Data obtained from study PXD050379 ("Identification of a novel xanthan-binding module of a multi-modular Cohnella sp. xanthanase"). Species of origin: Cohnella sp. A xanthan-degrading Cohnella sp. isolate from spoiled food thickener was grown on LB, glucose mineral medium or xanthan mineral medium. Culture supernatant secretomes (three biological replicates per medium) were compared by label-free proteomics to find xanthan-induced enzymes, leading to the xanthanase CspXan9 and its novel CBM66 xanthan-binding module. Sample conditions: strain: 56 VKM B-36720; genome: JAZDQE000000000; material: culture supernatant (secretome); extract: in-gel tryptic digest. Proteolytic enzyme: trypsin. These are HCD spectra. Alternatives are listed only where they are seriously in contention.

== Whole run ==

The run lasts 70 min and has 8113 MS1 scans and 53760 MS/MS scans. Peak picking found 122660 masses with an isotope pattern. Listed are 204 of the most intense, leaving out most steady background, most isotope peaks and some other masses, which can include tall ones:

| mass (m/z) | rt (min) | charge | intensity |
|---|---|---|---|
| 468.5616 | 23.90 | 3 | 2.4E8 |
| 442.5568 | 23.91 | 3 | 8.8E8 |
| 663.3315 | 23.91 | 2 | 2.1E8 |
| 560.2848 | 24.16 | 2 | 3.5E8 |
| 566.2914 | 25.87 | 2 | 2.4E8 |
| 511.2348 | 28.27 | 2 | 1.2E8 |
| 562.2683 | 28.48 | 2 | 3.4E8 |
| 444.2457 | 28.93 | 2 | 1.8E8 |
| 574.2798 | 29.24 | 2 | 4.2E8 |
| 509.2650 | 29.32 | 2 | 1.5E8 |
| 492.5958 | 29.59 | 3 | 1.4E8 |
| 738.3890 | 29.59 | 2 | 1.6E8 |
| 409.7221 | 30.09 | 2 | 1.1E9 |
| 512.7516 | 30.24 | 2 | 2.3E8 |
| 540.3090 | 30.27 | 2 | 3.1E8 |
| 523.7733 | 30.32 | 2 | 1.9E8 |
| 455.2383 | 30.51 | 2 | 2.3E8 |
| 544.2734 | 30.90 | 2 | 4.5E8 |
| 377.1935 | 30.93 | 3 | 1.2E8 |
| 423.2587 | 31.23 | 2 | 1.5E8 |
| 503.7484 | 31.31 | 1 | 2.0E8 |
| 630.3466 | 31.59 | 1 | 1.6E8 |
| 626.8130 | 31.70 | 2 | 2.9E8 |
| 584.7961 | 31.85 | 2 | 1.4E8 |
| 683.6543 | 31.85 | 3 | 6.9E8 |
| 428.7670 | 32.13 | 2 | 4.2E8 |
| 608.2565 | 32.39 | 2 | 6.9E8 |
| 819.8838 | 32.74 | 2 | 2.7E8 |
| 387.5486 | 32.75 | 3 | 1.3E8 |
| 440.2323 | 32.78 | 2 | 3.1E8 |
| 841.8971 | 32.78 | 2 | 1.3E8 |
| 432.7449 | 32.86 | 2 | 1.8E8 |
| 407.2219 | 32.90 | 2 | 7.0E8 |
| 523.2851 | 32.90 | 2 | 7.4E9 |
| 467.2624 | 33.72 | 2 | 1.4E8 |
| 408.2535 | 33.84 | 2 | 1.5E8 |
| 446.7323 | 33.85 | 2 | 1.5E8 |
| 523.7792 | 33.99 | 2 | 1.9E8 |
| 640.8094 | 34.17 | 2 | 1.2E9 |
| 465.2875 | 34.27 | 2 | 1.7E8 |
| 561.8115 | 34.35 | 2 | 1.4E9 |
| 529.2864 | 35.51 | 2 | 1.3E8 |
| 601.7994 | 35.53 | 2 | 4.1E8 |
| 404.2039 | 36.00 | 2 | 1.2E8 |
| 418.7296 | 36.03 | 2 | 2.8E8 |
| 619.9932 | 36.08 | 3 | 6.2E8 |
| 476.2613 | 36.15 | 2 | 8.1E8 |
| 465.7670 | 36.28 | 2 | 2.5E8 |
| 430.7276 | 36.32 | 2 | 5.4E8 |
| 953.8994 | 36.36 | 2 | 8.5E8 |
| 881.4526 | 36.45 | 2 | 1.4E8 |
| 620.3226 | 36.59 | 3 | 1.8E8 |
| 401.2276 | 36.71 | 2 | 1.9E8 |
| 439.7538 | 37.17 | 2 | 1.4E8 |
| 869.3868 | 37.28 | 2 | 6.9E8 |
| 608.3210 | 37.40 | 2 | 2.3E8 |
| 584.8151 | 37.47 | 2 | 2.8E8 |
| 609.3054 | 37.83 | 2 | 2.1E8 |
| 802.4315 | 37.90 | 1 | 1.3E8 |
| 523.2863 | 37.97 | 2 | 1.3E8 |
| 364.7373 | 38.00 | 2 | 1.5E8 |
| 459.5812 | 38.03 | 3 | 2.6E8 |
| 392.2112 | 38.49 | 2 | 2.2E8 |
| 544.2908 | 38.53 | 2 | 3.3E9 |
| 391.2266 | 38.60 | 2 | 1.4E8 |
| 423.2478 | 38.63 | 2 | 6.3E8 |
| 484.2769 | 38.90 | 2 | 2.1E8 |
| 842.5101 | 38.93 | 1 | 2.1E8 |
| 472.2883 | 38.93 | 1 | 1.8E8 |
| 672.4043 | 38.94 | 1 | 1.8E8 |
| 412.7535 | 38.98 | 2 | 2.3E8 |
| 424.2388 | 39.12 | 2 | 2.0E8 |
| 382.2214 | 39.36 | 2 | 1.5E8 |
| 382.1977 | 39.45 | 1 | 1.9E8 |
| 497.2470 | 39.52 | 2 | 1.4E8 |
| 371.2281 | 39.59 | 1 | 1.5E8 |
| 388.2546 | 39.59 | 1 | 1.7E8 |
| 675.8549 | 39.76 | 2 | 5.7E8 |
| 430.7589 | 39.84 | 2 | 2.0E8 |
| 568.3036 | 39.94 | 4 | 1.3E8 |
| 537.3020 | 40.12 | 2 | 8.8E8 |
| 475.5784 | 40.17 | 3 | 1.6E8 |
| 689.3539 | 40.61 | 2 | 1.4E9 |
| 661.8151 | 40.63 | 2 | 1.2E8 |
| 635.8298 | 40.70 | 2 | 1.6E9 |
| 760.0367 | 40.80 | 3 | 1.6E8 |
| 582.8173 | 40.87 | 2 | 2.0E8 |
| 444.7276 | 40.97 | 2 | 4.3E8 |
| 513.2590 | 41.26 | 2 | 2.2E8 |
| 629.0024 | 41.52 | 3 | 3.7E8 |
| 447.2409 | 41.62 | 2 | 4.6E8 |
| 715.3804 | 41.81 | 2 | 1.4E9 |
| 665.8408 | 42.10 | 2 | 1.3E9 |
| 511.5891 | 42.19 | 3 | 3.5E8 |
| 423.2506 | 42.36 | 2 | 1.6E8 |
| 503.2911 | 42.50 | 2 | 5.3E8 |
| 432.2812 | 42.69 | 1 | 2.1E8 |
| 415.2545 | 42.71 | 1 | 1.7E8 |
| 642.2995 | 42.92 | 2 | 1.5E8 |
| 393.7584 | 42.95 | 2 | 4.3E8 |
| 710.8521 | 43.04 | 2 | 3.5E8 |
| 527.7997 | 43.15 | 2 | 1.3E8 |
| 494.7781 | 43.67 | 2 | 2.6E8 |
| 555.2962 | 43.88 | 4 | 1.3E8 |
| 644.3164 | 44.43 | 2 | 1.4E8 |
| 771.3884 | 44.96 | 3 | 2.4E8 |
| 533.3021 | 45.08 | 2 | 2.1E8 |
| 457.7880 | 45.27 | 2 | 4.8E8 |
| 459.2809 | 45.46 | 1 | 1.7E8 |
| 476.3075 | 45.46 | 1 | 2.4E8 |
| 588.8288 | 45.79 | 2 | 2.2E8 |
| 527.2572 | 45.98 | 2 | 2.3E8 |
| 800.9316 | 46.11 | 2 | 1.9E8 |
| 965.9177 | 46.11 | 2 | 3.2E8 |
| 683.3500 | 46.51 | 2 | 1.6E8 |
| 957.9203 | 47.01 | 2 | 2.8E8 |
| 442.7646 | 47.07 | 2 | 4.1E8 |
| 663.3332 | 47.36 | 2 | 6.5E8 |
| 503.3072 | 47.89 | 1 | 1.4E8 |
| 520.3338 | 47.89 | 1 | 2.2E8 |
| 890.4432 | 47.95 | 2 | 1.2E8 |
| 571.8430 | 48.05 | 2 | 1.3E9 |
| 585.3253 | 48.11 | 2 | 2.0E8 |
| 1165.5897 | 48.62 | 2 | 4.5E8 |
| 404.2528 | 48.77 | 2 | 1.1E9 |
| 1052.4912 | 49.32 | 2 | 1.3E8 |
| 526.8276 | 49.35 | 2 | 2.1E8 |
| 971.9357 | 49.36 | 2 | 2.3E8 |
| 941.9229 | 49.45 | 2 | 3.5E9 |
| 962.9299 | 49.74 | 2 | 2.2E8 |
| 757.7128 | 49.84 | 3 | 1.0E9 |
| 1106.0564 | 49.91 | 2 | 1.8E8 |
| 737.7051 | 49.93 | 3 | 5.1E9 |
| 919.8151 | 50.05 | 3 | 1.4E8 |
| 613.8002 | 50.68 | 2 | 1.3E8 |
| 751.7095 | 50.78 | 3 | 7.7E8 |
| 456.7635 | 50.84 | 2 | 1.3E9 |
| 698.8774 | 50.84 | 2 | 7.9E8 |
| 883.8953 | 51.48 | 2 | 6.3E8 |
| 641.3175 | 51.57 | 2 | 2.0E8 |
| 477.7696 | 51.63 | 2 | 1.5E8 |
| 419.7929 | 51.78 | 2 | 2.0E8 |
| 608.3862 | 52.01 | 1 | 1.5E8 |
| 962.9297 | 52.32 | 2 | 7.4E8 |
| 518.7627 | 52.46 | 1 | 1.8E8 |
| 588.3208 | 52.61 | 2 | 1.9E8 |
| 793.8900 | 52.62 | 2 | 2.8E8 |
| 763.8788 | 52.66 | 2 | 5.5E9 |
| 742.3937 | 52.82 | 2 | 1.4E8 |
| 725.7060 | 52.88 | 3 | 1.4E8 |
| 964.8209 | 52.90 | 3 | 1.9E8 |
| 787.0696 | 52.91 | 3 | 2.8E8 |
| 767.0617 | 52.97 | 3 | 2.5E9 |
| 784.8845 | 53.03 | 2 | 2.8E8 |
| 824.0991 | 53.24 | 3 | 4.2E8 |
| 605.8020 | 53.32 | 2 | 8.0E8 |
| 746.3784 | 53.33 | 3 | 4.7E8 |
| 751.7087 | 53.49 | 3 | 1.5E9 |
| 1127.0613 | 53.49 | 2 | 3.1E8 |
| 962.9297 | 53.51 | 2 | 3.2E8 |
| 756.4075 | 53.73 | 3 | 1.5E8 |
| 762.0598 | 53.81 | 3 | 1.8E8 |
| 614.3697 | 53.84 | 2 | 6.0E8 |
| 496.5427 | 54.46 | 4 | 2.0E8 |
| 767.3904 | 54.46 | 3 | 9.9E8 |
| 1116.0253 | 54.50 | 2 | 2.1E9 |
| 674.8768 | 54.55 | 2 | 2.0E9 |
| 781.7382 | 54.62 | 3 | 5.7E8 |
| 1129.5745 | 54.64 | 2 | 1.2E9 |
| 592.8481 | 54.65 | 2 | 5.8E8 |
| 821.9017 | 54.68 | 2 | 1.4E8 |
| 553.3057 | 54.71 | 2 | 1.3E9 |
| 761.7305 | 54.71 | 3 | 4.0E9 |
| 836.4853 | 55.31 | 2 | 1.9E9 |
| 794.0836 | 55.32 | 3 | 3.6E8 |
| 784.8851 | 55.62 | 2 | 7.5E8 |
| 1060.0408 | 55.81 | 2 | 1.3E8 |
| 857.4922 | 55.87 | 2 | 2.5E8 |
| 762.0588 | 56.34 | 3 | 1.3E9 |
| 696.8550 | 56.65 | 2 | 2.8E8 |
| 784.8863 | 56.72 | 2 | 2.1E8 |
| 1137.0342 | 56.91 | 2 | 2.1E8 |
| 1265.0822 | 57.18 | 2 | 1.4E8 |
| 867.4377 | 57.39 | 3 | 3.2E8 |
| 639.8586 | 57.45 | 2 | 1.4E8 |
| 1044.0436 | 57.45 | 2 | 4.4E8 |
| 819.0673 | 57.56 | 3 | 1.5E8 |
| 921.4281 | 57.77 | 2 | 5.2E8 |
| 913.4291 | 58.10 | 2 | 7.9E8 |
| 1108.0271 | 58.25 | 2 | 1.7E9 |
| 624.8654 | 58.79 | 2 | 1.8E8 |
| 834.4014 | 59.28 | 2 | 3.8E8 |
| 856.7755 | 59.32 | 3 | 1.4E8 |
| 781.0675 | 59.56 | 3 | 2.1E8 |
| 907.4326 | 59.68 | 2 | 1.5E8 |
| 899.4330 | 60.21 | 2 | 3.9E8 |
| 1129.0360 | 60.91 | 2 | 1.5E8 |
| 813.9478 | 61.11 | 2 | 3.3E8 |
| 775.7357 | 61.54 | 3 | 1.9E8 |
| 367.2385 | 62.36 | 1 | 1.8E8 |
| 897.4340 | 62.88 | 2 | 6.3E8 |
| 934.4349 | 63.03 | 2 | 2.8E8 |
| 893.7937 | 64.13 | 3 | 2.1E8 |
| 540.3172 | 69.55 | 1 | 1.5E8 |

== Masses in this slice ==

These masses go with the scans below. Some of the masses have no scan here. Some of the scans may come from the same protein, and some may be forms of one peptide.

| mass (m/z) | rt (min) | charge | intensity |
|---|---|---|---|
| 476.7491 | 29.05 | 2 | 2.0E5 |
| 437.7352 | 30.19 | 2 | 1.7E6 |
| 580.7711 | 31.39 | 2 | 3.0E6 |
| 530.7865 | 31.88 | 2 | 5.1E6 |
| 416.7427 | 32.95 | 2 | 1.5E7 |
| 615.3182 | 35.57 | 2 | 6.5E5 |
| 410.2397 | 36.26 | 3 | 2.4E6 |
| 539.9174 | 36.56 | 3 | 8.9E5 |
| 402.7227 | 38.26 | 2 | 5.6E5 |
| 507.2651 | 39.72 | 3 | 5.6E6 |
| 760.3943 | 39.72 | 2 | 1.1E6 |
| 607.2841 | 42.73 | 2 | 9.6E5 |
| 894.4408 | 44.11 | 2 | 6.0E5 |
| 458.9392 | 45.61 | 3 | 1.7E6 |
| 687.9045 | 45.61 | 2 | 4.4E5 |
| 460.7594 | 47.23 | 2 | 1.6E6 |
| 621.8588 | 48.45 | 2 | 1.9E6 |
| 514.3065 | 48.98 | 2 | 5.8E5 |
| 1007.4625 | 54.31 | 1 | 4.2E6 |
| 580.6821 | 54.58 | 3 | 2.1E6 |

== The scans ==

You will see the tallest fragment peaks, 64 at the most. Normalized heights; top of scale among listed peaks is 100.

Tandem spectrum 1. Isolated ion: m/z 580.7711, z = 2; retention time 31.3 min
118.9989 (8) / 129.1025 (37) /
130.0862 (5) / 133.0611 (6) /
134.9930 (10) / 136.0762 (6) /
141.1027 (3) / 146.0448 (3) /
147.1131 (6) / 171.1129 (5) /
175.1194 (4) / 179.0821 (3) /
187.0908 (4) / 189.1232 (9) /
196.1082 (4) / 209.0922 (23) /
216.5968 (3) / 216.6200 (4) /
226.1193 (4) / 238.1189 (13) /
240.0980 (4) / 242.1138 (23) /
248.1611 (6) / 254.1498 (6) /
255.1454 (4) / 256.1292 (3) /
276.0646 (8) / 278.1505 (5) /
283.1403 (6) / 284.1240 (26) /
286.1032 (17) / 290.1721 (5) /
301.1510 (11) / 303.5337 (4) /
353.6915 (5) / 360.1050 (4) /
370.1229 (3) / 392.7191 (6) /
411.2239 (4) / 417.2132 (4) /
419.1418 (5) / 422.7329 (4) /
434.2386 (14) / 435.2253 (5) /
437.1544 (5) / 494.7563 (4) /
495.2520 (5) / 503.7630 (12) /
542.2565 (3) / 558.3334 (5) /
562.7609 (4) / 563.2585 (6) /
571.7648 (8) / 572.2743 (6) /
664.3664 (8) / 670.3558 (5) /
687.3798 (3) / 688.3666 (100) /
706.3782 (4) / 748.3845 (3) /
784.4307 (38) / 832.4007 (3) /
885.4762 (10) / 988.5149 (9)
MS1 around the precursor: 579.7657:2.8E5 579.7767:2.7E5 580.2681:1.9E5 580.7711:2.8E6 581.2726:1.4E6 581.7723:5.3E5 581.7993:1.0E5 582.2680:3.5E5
Peptide: DC[+57.0215]TPEQAAIR, 99%
Protein: Bifunctional protein GlmU (glmU, A0ABT6TUH7, Cohnella hashimotonis)
Fragment ions:
* 175.1194 = y1
* 276.0646 = b2
* 392.7191 = y7++
* 434.2386 = y8-H2O++
* 558.3334 = y5
* 571.7648 = precursor-H2O++
* 670.3558 = y6-NH3
* 687.3798 = y6
* 784.4307 = y7
* 885.4762 = y8

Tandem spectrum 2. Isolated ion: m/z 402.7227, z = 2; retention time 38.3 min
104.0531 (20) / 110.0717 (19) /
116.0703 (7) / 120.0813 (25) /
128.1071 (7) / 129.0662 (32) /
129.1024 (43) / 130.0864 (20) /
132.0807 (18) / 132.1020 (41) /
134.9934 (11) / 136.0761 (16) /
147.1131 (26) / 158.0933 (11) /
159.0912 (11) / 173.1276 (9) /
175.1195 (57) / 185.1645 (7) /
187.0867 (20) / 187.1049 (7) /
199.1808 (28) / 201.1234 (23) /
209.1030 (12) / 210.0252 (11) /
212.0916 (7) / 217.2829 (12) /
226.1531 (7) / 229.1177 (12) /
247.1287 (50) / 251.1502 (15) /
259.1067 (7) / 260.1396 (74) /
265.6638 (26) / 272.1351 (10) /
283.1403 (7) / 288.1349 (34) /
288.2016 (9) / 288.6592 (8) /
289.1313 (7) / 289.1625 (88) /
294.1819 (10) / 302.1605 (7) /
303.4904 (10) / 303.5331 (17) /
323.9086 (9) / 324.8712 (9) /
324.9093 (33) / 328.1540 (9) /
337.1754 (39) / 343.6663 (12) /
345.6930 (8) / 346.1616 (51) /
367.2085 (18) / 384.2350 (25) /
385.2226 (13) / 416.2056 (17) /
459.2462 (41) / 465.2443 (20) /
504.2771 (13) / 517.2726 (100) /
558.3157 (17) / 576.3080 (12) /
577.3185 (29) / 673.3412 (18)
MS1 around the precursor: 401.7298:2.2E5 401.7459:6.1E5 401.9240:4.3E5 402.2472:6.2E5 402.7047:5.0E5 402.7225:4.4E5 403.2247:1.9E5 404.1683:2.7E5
Peptide: AHHLVDL, 99%
Protein: DUF370 domain-containing protein (KB449_31265, A0ABT6TRI3, Cohnella hashimotonis)
Fragment ions:
* 110.0717 = Imm-H
* 132.1020 = y1
* 209.1030 = b2
* 229.1177 = y2-H2O
* 247.1287 = y2
* 328.1540 = b3-H2O
* 337.1754 = b6++
* 346.1616 = b3
* 459.2462 = b4
* 465.2443 = internal-HLVD
* 558.3157 = b5
* 673.3412 = b6

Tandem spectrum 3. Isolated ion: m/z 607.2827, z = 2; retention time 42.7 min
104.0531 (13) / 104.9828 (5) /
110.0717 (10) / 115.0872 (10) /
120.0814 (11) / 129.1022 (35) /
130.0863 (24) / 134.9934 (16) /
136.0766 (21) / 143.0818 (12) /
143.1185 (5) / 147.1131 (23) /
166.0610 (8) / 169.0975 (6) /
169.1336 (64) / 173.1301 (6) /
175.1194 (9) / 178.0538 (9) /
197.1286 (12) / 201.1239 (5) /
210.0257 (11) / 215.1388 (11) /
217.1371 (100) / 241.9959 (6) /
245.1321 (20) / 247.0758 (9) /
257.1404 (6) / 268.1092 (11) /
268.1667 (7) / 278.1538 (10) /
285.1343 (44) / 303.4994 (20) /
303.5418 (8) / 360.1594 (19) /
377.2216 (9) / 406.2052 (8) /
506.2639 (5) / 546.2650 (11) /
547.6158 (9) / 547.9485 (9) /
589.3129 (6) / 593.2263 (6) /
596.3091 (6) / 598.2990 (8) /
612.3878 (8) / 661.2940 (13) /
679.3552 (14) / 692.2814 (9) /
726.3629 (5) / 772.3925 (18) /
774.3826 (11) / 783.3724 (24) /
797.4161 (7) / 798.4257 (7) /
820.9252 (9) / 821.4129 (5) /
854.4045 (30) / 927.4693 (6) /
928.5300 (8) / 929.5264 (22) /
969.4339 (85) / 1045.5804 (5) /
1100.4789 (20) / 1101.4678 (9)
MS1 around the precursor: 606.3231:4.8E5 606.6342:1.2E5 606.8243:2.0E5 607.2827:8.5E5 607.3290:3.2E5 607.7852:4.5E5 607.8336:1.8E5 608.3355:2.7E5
Peptide: IMDAGGYEVMK, 99%
Protein: 3-hexulose-6-phosphate synthase (hxlA, A0ABT6TMD1, Cohnella hashimotonis)
Fragment ions:
* 104.0531 = Imm-M
* 129.1022 = y1-H2O
* 130.0863 = y1-NH3
* 136.0766 = Imm-Y
* 147.1131 = y1
* 217.1371 = a2
* 245.1321 = b2
* 247.0758 = internal-MD
* 278.1538 = y2
* 360.1594 = b3
* 377.2216 = y3
* 506.2639 = y4
* 783.3724 = y7
* 854.4045 = y8
* 969.4339 = y9
* 1100.4789 = y10

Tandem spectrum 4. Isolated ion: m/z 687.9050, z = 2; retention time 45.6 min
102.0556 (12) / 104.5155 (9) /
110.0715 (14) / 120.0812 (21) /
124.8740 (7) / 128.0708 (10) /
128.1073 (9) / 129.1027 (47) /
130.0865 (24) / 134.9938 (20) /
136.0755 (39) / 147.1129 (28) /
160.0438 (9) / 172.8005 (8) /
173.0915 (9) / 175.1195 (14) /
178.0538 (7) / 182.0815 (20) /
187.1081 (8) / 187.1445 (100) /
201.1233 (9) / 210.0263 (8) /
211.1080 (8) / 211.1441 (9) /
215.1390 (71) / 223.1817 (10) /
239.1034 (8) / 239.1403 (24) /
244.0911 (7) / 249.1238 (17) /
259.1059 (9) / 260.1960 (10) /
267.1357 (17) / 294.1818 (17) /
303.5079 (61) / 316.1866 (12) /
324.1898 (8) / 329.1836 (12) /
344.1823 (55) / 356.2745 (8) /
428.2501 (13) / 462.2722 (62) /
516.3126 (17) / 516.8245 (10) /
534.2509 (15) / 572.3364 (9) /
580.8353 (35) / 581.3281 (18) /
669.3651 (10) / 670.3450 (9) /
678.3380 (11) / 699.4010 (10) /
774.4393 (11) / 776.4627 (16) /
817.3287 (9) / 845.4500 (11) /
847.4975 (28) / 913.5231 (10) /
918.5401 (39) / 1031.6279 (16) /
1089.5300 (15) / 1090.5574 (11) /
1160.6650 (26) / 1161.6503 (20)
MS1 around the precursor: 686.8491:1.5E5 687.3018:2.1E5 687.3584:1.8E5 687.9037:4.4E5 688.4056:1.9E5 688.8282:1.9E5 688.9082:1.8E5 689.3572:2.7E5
Peptide: TIEIAASKVPAFK, 99%
Protein: HU family DNA-binding protein (KB449_30905, A0ABT6TRA5, Cohnella hashimotonis)
Fragment ions:
* 102.0556 = Imm-E
* 120.0812 = Imm-F
* 129.1027 = y1-H2O
* 130.0865 = y1-NH3
* 147.1129 = y1
* 187.1445 = a2
* 215.1390 = b2
* 294.1818 = y2
* 316.1866 = a3
* 344.1823 = b3
* 462.2722 = y4
* 516.3126 = y10++
* 580.8353 = y11++
* 581.3281 = b6-H2O
* 776.4627 = y7
* 847.4975 = y8
* 913.5231 = b9
* 918.5401 = y9
* 1031.6279 = y10
* 1160.6650 = y11

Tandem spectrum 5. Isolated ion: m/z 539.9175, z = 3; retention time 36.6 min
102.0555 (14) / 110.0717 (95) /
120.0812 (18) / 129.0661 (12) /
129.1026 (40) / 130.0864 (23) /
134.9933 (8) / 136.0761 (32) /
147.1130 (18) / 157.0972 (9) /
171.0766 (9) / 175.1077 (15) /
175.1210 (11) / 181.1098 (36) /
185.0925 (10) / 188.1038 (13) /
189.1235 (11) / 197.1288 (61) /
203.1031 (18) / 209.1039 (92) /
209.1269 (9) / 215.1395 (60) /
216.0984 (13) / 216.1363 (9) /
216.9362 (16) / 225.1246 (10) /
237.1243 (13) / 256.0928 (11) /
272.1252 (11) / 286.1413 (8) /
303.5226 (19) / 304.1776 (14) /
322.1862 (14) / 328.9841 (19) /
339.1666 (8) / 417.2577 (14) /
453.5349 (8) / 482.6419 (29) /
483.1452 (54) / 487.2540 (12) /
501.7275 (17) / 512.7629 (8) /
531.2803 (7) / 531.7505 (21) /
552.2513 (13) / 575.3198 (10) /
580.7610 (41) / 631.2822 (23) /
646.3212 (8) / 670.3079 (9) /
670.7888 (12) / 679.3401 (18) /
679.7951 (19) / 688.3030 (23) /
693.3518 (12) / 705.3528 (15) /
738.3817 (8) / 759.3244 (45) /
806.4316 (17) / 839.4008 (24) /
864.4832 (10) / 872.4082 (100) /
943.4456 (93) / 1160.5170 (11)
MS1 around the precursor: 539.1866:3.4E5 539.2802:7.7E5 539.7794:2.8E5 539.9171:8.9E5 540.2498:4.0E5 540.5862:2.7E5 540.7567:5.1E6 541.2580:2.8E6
Peptide: EINTGTYC[+57.0215]FDNRK, 99%
Protein: Bifunctional protein GlmU (glmU, A0ABT6TUH7, Cohnella hashimotonis)
Fragment ions:
* 102.0555 = a1
* 120.0812 = Imm-F
* 129.1026 = y1-H2O
* 130.0864 = y1-NH3
* 136.0761 = Imm-Y
* 147.1130 = y1
* 215.1395 = a2
* 225.1246 = b2-H2O
* 339.1666 = b3-H2O
* 417.2577 = y3
* 501.7275 = y7++
* 552.2513 = y8++
* 580.7610 = y9++
* 631.2822 = y10++
* 679.7951 = y11-NH3++
* 688.3030 = y11++
* 1160.5170 = y9
Probable second peptide in the scan: HAIC[+57.0215]FNYR (2+), giving y1 175.1210, b2 209.1039, b3 322.1862, y5 759.3244, y6 872.4082, y7 943.4456

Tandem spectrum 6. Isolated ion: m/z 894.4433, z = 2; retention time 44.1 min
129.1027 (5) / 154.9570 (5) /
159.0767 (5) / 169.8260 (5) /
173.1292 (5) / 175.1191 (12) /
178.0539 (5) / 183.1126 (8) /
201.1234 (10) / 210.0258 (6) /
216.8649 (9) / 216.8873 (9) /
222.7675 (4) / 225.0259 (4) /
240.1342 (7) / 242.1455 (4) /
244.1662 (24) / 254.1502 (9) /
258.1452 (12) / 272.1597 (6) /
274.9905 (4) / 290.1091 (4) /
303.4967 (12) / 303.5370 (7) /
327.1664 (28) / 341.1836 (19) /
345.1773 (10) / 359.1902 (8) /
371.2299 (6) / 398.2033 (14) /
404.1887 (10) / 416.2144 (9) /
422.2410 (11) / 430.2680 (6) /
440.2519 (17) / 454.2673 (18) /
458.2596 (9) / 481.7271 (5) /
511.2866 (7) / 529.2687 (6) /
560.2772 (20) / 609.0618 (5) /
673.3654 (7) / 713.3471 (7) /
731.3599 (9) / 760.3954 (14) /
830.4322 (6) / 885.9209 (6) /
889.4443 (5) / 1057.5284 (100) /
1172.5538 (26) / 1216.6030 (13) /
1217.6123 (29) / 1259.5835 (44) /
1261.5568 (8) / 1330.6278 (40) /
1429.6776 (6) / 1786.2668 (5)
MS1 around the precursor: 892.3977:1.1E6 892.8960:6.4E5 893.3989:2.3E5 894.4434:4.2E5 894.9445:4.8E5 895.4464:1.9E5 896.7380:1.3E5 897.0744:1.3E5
Peptide: no reliable match

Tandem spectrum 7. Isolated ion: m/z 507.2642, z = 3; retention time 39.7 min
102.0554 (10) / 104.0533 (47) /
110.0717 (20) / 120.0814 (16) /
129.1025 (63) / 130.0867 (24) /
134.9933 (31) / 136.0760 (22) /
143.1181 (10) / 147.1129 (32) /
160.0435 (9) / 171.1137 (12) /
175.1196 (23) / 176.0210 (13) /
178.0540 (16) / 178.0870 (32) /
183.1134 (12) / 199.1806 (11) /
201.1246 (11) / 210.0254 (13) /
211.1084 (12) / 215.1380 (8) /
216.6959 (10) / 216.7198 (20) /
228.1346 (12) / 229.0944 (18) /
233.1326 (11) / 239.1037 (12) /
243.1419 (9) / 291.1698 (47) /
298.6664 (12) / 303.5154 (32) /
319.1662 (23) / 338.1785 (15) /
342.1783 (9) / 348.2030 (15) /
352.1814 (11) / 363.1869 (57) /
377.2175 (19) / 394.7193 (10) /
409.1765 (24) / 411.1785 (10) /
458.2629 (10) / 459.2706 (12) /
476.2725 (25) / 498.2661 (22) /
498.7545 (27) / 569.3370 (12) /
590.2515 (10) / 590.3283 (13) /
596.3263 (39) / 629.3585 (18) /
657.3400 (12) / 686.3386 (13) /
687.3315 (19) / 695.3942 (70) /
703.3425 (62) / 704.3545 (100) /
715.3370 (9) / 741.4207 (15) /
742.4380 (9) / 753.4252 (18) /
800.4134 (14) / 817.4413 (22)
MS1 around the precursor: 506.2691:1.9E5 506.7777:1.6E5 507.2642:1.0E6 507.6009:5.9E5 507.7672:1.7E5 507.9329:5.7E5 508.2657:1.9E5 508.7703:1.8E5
Peptide: MNKTDLINNISEK, 99%
Protein: HU family DNA-binding protein (KB449_30905, A0ABT6TRA5, Cohnella hashimotonis)
Fragment ions:
* 102.0554 = Imm-E
* 104.0533 = Imm-M
* 129.1025 = y1-H2O
* 130.0867 = y1-NH3
* 147.1129 = y1
* 342.1783 = internal-INN
* 352.1814 = b6++
* 363.1869 = y3
* 458.2629 = y4-H2O
* 476.2725 = y4
* 590.2515 = b5
* 686.3386 = y6-H2O
* 687.3315 = b12++
* 703.3425 = b6
* 704.3545 = y6
* 800.4134 = y7-NH3
* 817.4413 = y7

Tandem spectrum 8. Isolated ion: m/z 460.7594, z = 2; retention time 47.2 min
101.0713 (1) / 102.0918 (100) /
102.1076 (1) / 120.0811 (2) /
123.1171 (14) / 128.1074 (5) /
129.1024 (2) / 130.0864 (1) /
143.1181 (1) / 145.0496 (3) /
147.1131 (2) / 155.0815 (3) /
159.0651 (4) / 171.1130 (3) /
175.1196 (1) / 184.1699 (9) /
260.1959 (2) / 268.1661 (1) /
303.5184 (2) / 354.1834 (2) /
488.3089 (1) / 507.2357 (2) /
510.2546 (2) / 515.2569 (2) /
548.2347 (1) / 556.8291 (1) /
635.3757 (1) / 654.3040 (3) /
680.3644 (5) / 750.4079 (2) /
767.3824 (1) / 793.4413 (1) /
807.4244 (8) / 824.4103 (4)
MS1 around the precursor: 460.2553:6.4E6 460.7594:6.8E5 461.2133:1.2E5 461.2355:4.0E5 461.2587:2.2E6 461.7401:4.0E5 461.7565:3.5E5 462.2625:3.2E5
Peptide: IGDFVEIK, 90%
Protein: Bifunctional protein GlmU (glmU, A0ABT6TUH7, Cohnella hashimotonis)
Fragment ions:
* 120.0811 = Imm-F
* 129.1024 = y1-H2O
* 130.0864 = y1-NH3
* 143.1181 = a2
* 147.1131 = y1
* 171.1130 = b2
* 260.1959 = y2
* 488.3089 = y4
* 635.3757 = y5
* 750.4079 = y6
* 807.4244 = y7

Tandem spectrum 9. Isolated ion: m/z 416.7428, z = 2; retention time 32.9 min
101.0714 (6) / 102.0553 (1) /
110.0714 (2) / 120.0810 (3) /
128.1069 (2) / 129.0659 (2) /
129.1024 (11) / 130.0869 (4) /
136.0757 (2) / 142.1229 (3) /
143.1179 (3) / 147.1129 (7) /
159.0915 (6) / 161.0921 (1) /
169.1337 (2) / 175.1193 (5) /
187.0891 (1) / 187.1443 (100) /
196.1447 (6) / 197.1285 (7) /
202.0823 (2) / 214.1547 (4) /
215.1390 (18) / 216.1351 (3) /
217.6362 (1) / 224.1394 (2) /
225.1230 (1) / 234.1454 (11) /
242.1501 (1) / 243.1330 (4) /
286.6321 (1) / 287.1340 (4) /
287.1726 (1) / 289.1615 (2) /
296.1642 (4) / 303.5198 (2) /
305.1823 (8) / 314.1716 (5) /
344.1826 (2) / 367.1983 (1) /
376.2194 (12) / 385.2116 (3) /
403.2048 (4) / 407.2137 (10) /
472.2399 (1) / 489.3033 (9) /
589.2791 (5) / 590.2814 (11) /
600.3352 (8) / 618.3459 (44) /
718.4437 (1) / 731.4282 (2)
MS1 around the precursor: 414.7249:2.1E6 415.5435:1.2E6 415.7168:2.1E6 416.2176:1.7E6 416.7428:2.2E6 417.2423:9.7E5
Against scan 4, the neutral mass is about 542.32 Da lighter. The peaks in common include scan 4's b2, b3 and y1. Moved by the same mass: scan 4's y7 to 234.1454 (y2 here), y9 to 376.2194 (y4 here), y10 to 489.3033 (y5 here), y11 to 618.3459 (y6 here).
Peptide: TIEIAASK, 99%
Protein: HU family DNA-binding protein (KB449_30905, A0ABT6TRA5, Cohnella hashimotonis)
Fragment ions:
* 102.0553 = Imm-E
* 129.1024 = y1-H2O
* 130.0869 = y1-NH3
* 147.1129 = y1
* 187.1443 = a2
* 197.1285 = b2-H2O
* 215.1390 = b2
* 216.1351 = y2-H2O
* 225.1230 = internal-IE-H2O
* 234.1454 = y2
* 243.1330 = internal-IE
* 287.1726 = y3-H2O
* 305.1823 = y3
* 314.1716 = internal-EIA
* 344.1826 = b3
* 376.2194 = y4
* 385.2116 = internal-EIAA
* 489.3033 = y5
* 600.3352 = y6-H2O
* 618.3459 = y6
* 731.4282 = y7

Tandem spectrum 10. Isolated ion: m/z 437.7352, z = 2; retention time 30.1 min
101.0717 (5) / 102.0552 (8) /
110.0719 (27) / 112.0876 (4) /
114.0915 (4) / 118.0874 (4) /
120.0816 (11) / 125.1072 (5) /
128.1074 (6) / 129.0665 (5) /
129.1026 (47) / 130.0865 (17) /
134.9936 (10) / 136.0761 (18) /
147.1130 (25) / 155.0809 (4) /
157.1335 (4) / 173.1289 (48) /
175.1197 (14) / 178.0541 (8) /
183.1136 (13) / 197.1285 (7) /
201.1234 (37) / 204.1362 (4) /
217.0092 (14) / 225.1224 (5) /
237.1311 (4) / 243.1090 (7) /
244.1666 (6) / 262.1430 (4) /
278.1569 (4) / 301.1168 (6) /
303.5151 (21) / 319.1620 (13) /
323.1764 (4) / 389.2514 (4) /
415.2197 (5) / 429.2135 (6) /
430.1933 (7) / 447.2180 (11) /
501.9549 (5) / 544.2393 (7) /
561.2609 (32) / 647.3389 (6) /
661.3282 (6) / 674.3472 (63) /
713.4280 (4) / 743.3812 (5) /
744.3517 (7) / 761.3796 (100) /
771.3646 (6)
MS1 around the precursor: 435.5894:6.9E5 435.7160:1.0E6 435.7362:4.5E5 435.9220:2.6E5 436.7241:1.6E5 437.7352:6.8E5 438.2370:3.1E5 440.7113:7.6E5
Peptide: LSLNQGDK, 99%
Protein: Cadherin-like beta sandwich domain-containing protein (KB449_13280, A0ABT6TJB7, Cohnella hashimotonis)
Fragment ions:
* 101.0717 = Imm-Q
* 129.1026 = y1-H2O
* 130.0865 = y1-NH3
* 147.1130 = y1
* 173.1289 = a2
* 183.1136 = b2-H2O
* 201.1234 = b2
* 243.1090 = internal-NQ
* 262.1430 = y2
* 301.1168 = internal-QGD
* 319.1620 = y3
* 430.1933 = y4-NH3
* 447.2180 = y4
* 544.2393 = y5-NH3
* 561.2609 = y5
* 674.3472 = y6
* 744.3517 = y7-NH3
* 761.3796 = y7

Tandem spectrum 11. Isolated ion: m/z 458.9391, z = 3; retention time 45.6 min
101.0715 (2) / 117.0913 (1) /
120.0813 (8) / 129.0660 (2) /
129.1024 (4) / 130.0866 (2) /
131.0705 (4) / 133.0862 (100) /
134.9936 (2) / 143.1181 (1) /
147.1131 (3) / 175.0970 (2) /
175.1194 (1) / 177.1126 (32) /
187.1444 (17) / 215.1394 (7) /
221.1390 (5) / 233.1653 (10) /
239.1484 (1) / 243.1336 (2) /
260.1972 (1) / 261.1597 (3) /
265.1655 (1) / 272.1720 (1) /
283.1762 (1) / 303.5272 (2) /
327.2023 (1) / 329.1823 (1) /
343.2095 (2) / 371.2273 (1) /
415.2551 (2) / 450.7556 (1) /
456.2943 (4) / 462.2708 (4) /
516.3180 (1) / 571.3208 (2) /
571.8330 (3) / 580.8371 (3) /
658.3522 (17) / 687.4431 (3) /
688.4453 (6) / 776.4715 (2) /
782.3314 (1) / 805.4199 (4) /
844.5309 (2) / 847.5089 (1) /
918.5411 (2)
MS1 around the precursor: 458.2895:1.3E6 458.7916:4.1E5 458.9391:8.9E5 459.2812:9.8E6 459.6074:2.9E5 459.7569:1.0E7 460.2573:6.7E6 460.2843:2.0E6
Same neutral mass as scan 4, at another charge and at about the same time. Shared peaks include that scan's b2, y1, y4, y7, y8, y9, y10++ and y11++.
Peptide: TIEIAASKVPAFK, 99%
Protein: HU family DNA-binding protein (KB449_30905, A0ABT6TRA5, Cohnella hashimotonis)
Fragment ions:
* 120.0813 = Imm-F
* 129.1024 = y1-H2O
* 130.0866 = y1-NH3
* 147.1131 = y1
* 187.1444 = a2
* 215.1394 = b2
* 415.2551 = y8-H2O++
* 462.2708 = y4
* 516.3180 = y10++
* 571.8330 = y11-H2O++
* 580.8371 = y11++
* 776.4715 = y7
* 847.5089 = y8
* 918.5411 = y9
Probable second peptide in the scan: LFSDLAPR (2+), giving y1 175.1194, b2 261.1597, y2 272.1720, y3 343.2095, y4 456.2943, y5 571.3208, y6 658.3522, y7 805.4199

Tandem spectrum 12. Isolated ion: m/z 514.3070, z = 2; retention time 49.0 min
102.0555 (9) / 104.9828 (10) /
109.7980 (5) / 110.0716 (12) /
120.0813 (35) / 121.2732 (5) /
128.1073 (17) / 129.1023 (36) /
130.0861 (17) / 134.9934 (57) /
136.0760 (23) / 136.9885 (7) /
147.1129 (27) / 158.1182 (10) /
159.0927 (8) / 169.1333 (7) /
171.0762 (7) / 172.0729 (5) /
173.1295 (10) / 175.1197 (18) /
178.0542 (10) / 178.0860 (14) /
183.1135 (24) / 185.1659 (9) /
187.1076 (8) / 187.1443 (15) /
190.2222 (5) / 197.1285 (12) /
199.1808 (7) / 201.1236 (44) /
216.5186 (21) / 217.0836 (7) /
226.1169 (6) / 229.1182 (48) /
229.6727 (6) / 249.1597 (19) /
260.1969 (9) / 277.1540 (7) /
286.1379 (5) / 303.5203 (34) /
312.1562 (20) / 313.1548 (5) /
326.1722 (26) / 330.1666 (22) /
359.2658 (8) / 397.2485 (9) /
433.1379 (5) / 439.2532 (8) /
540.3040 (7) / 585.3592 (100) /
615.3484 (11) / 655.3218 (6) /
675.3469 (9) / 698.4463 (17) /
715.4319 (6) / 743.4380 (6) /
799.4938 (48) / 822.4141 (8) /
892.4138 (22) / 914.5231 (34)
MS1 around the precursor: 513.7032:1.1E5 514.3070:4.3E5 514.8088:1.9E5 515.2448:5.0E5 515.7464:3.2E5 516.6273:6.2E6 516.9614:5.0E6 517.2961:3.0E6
Peptide: LDTLPEVIK, 99%
Protein: 3-hexulose-6-phosphate synthase (hxlA, A0ABT6TMD1, Cohnella hashimotonis)
Fragment ions:
* 102.0555 = Imm-E
* 129.1023 = y1-H2O
* 130.0861 = y1-NH3
* 147.1129 = y1
* 201.1236 = a2
* 229.1182 = b2
* 260.1969 = y2
* 312.1562 = b3-H2O
* 326.1722 = internal-PEV
* 330.1666 = b3
* 359.2658 = y3
* 439.2532 = internal-LPEV
* 540.3040 = b5
* 585.3592 = y5
* 698.4463 = y6
* 799.4938 = y7
* 914.5231 = y8

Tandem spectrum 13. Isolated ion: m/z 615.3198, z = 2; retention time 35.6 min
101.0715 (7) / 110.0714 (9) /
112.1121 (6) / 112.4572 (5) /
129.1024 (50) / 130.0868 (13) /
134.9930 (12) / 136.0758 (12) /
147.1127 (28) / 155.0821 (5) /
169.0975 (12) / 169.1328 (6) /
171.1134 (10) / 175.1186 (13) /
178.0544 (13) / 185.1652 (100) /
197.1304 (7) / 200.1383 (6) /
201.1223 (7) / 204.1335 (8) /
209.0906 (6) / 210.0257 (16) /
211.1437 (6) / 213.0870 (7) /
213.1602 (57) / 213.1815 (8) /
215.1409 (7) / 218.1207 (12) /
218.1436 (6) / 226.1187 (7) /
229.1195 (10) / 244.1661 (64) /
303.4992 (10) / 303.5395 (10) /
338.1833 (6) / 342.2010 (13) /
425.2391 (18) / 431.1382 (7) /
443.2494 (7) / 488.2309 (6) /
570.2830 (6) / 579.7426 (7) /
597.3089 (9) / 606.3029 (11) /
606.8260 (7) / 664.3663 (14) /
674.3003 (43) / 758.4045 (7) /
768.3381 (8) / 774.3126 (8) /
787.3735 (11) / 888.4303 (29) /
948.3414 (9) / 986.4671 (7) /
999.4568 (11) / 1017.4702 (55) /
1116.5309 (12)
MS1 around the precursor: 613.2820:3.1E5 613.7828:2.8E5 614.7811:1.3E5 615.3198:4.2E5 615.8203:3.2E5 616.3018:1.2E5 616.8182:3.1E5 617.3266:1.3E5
Peptide: IVETIGEEDPK, 99%
Protein: DUF370 domain-containing protein (KB449_31265, A0ABT6TRI3, Cohnella hashimotonis)
Fragment ions:
* 129.1024 = y1-H2O
* 130.0868 = y1-NH3
* 147.1127 = y1
* 171.1134 = internal-IG
* 185.1652 = a2
* 201.1223 = internal-VE-CO
* 213.0870 = internal-DP
* 213.1602 = b2
* 215.1409 = internal-TI
* 229.1195 = internal-VE
* 244.1661 = y2
* 342.2010 = b3
* 425.2391 = b4-H2O
* 431.1382 = internal-GEED
* 443.2494 = b4
* 488.2309 = y4
* 606.3029 = precursor-H2O++
* 674.3003 = y6
* 787.3735 = y7
* 888.4303 = y8
* 986.4671 = b9
* 999.4568 = y9-H2O
* 1017.4702 = y9
* 1116.5309 = y10

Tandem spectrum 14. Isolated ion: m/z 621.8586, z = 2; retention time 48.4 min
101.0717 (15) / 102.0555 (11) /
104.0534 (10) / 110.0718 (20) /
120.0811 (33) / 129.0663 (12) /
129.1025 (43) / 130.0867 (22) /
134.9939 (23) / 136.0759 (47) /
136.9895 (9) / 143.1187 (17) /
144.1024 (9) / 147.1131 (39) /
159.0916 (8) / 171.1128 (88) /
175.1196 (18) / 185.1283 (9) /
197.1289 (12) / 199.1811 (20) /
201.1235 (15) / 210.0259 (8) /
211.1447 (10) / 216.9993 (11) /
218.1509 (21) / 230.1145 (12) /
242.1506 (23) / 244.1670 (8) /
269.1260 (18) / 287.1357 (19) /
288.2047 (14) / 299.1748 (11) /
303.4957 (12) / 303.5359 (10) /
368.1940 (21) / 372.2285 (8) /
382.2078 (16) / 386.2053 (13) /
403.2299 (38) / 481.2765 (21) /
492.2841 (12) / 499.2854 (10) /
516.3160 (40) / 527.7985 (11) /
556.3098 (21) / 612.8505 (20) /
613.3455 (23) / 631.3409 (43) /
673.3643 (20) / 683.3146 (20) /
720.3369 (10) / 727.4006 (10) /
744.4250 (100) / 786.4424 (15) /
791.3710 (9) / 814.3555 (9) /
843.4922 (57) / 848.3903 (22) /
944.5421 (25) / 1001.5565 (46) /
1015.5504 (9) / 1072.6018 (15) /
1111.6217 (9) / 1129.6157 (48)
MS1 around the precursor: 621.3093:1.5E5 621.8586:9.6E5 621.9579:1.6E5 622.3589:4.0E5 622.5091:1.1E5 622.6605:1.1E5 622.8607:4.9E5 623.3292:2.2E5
Peptide: IGAGTVLDLGQAK, 85%; else IGAGTVLDIGQAK, 15%
The I/L forms fit the peaks equally well.
Protein: Bifunctional 4-hydroxy-2-oxoglutarate aldolase/2-dehydro-3-deoxy-phosphogluconate aldolase (KB449_20960, A0ABT6TNF5, Cohnella hashimotonis)
Fragment ions (first sequence):
* 101.0717 = Imm-Q
* 129.0663 = internal-GA
* 129.1025 = y1-H2O
* 130.0867 = y1-NH3
* 143.1187 = a2
* 147.1131 = y1
* 171.1128 = b2
* 201.1235 = y2-NH3
* 218.1509 = y2
* 230.1145 = internal-AGT
* 242.1506 = b3
* 287.1357 = internal-GAGT
* 299.1748 = b4
* 382.2078 = b5-H2O
* 386.2053 = y4-NH3
* 403.2299 = y4
* 481.2765 = b6-H2O
* 492.2841 = y10-H2O++
* 499.2854 = b6
* 516.3160 = y5
* 527.7985 = y11-H2O++
* 556.3098 = y12-H2O++
* 612.8505 = precursor-H2O++
* 613.3455 = precursor-NH3++
* 631.3409 = y6
* 727.4006 = b8
* 744.4250 = y7
* 843.4922 = y8
* 944.5421 = y9
* 1001.5565 = y10
* 1072.6018 = y11
* 1111.6217 = y12-H2O
* 1129.6157 = y12

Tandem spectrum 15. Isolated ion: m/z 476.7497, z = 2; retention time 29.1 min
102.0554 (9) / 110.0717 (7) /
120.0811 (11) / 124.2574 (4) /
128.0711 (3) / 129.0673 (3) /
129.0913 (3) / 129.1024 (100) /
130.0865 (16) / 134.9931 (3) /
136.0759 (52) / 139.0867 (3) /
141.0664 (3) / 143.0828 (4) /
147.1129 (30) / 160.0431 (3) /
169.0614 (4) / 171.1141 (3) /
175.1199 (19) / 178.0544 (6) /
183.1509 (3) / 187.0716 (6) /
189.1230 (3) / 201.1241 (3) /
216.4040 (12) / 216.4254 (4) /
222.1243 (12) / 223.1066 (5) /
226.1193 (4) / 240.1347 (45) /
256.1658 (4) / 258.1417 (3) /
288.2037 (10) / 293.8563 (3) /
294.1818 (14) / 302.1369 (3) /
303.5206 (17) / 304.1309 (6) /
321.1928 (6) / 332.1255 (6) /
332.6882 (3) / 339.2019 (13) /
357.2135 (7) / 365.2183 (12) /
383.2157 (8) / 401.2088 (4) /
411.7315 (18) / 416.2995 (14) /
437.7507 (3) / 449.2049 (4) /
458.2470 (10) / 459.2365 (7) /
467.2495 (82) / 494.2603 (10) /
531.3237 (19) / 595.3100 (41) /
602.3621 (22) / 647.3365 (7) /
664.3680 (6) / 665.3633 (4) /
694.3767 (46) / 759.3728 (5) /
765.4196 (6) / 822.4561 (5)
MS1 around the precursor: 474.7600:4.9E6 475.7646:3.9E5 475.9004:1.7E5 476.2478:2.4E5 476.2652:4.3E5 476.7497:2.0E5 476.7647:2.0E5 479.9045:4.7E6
Peptide: EGYADKLR picked at isotope +1, 99%
Protein: Bifunctional protein GlmU (glmU, A0ABT6TUH7, Cohnella hashimotonis)
Fragment ions:
* 102.0554 = a1
* 136.0759 = Imm-Y
* 169.0614 = b2-H2O
* 175.1199 = y1
* 187.0716 = b2
* 288.2037 = y2
* 332.1255 = b3-H2O
* 357.2135 = internal-DKL
* 383.2157 = y6++
* 411.7315 = y7++
* 416.2995 = y3
* 467.2495 = precursor-H2O++
* 531.3237 = y4
* 602.3621 = y5
* 759.3728 = b7-H2O
* 765.4196 = y6
* 822.4561 = y7

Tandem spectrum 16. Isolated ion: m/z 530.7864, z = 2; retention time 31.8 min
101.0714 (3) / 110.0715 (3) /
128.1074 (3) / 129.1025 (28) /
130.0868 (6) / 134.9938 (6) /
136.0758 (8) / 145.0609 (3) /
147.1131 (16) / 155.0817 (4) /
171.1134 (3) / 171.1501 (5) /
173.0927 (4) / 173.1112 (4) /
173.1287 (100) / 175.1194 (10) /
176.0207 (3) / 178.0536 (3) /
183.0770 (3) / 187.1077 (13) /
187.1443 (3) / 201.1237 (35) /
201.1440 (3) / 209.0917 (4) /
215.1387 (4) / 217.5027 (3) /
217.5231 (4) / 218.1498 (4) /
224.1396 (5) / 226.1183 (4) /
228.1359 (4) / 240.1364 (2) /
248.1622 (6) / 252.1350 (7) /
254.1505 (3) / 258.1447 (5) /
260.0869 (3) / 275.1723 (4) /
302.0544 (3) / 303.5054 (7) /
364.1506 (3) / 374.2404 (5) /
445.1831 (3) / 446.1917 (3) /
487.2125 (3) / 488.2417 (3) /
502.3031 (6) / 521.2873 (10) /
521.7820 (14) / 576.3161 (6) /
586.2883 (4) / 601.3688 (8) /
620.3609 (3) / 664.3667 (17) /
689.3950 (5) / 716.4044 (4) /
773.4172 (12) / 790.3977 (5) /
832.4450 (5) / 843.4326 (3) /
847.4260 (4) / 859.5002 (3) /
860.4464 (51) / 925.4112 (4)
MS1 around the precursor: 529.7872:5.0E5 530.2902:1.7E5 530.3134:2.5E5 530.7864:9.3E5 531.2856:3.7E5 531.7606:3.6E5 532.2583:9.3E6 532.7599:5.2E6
Peptide: SLSGDVQVQK, 99%
Protein: Cadherin-like beta sandwich domain-containing protein (KB449_13280, A0ABT6TJB7, Cohnella hashimotonis)
Fragment ions:
* 101.0714 = Imm-Q
* 129.1025 = y1-H2O
* 130.0868 = y1-NH3
* 145.0609 = internal-SG
* 147.1131 = y1
* 173.1287 = a2
* 201.1237 = b2
* 228.1359 = internal-VQ
* 258.1447 = y2-NH3
* 260.0869 = internal-SGD
* 275.1723 = y2
* 374.2404 = y3
* 502.3031 = y4
* 521.7820 = precursor-H2O++
* 601.3688 = y5
* 773.4172 = y7
* 860.4464 = y8

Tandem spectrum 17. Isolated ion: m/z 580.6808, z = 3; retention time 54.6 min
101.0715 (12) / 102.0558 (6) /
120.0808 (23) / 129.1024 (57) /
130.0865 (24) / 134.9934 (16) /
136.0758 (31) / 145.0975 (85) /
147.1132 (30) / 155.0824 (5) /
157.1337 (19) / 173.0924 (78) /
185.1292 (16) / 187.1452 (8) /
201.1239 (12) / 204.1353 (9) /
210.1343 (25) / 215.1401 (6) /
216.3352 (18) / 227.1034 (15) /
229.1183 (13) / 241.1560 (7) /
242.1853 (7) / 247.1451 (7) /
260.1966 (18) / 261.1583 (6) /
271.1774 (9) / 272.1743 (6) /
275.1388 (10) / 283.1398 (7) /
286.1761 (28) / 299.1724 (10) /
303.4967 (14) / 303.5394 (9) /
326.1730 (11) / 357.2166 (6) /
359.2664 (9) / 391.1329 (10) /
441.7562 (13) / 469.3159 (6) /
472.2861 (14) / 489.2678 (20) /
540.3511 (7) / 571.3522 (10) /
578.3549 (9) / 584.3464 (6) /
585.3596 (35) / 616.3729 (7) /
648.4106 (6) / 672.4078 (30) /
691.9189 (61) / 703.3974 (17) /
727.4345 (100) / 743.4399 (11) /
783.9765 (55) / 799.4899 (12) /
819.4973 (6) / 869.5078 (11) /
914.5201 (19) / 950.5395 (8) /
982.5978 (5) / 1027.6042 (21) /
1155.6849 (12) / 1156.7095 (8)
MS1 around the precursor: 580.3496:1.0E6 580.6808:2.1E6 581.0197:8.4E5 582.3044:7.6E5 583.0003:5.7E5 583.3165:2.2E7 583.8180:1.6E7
Peptide: TAIAGGIKLDTLPEVIK picked at isotope +1, 99%
Protein: 3-hexulose-6-phosphate synthase (hxlA, A0ABT6TMD1, Cohnella hashimotonis)
Fragment ions:
* 102.0558 = Imm-E
* 129.1024 = y1-H2O
* 130.0865 = y1-NH3
* 145.0975 = a2
* 147.1132 = y1
* 155.0824 = b2-H2O
* 157.1337 = internal-AI-CO
* 173.0924 = b2
* 185.1292 = internal-AI
* 187.1452 = internal-TL-CO
* 201.1239 = internal-LD-CO
* 215.1401 = internal-TL
* 227.1034 = internal-PE
* 229.1183 = internal-LD
* 242.1853 = y2-H2O
* 260.1966 = y2
* 286.1761 = b3
* 299.1724 = internal-IAGG
* 326.1730 = internal-PEV
* 357.2166 = b4
* 359.2664 = y3
* 578.3549 = y10++
* 584.3464 = b7
* 585.3596 = y5
* 691.9189 = y13++
* 727.4345 = y14++
* 783.9765 = y15++
* 799.4899 = y7
* 819.4973 = y16++
* 914.5201 = y8
* 1027.6042 = y9
* 1155.6849 = y10

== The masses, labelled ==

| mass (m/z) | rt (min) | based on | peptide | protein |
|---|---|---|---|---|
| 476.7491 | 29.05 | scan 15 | EGYADKLR picked at isotope +1 | glmU |
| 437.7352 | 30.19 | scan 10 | LSLNQGDK | Cadherin-like beta sandwich domain-containing protein (A0ABT6TJB7) |
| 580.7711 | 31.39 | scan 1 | DC[+57.0215]TPEQAAIR | glmU |
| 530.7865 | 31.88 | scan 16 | SLSGDVQVQK | Cadherin-like beta sandwich domain-containing protein (A0ABT6TJB7) |
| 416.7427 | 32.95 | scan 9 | TIEIAASK | HU family DNA-binding protein (A0ABT6TRA5) |
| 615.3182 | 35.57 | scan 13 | IVETIGEEDPK | DUF370 domain-containing protein (A0ABT6TRI3) |
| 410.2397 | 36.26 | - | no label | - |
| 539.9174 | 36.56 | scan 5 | EINTGTYC[+57.0215]FDNRK | glmU |
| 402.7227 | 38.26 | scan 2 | AHHLVDL | DUF370 domain-containing protein (A0ABT6TRI3) |
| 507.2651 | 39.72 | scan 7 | MNKTDLINNISEK | HU family DNA-binding protein (A0ABT6TRA5) |
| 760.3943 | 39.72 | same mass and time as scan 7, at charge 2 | MNKTDLINNISEK | HU family DNA-binding protein (A0ABT6TRA5) |
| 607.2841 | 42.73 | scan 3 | IMDAGGYEVMK | hxlA |
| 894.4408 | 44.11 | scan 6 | no label | - |
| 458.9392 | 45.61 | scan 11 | TIEIAASKVPAFK | HU family DNA-binding protein (A0ABT6TRA5) |
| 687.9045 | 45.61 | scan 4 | TIEIAASKVPAFK | HU family DNA-binding protein (A0ABT6TRA5) |
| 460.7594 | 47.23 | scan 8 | IGDFVEIK | glmU |
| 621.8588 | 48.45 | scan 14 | IGAGTVLDLGQAK | Bifunctional 4-hydroxy-2-oxoglutarate aldolase/2-dehydro-3-deoxy-phosphogluconate aldolase (A0ABT6TNF5) |
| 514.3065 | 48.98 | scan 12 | LDTLPEVIK | hxlA |
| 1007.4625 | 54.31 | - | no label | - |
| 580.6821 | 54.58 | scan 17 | TAIAGGIKLDTLPEVIK picked at isotope +1 | hxlA |

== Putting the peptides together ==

- Scans 1, 5, 8 and 15: 4 peptides of Bifunctional protein GlmU (glmU, A0ABT6TUH7, Cohnella hashimotonis). These scans cover residues 157-179, 343-350 and 446-453 of its 474 residues.
- Scans 2 and 13: 2 peptides of DUF370 domain-containing protein (KB449_31265, A0ABT6TRI3, Cohnella hashimotonis). These scans cover residues 43-53 and 76-82 of its 82 residues.
- Scans 3, 12 and 17: 3 peptides of 3-hexulose-6-phosphate synthase (hxlA, A0ABT6TMD1, Cohnella hashimotonis). These scans cover residues 62-72 and 162-178 of its 210 residues.
- Scans 4, 7, 9 and 11: 3 peptides of HU family DNA-binding protein (KB449_30905, A0ABT6TRA5, Cohnella hashimotonis). These scans cover residues 1-13 and 68-80 of its 90 residues.
- Scans 10 and 16: 2 peptides of Cadherin-like beta sandwich domain-containing protein (KB449_13280, A0ABT6TJB7, Cohnella hashimotonis). These scans cover residues 40-49 and 62-69 of its 1258 residues.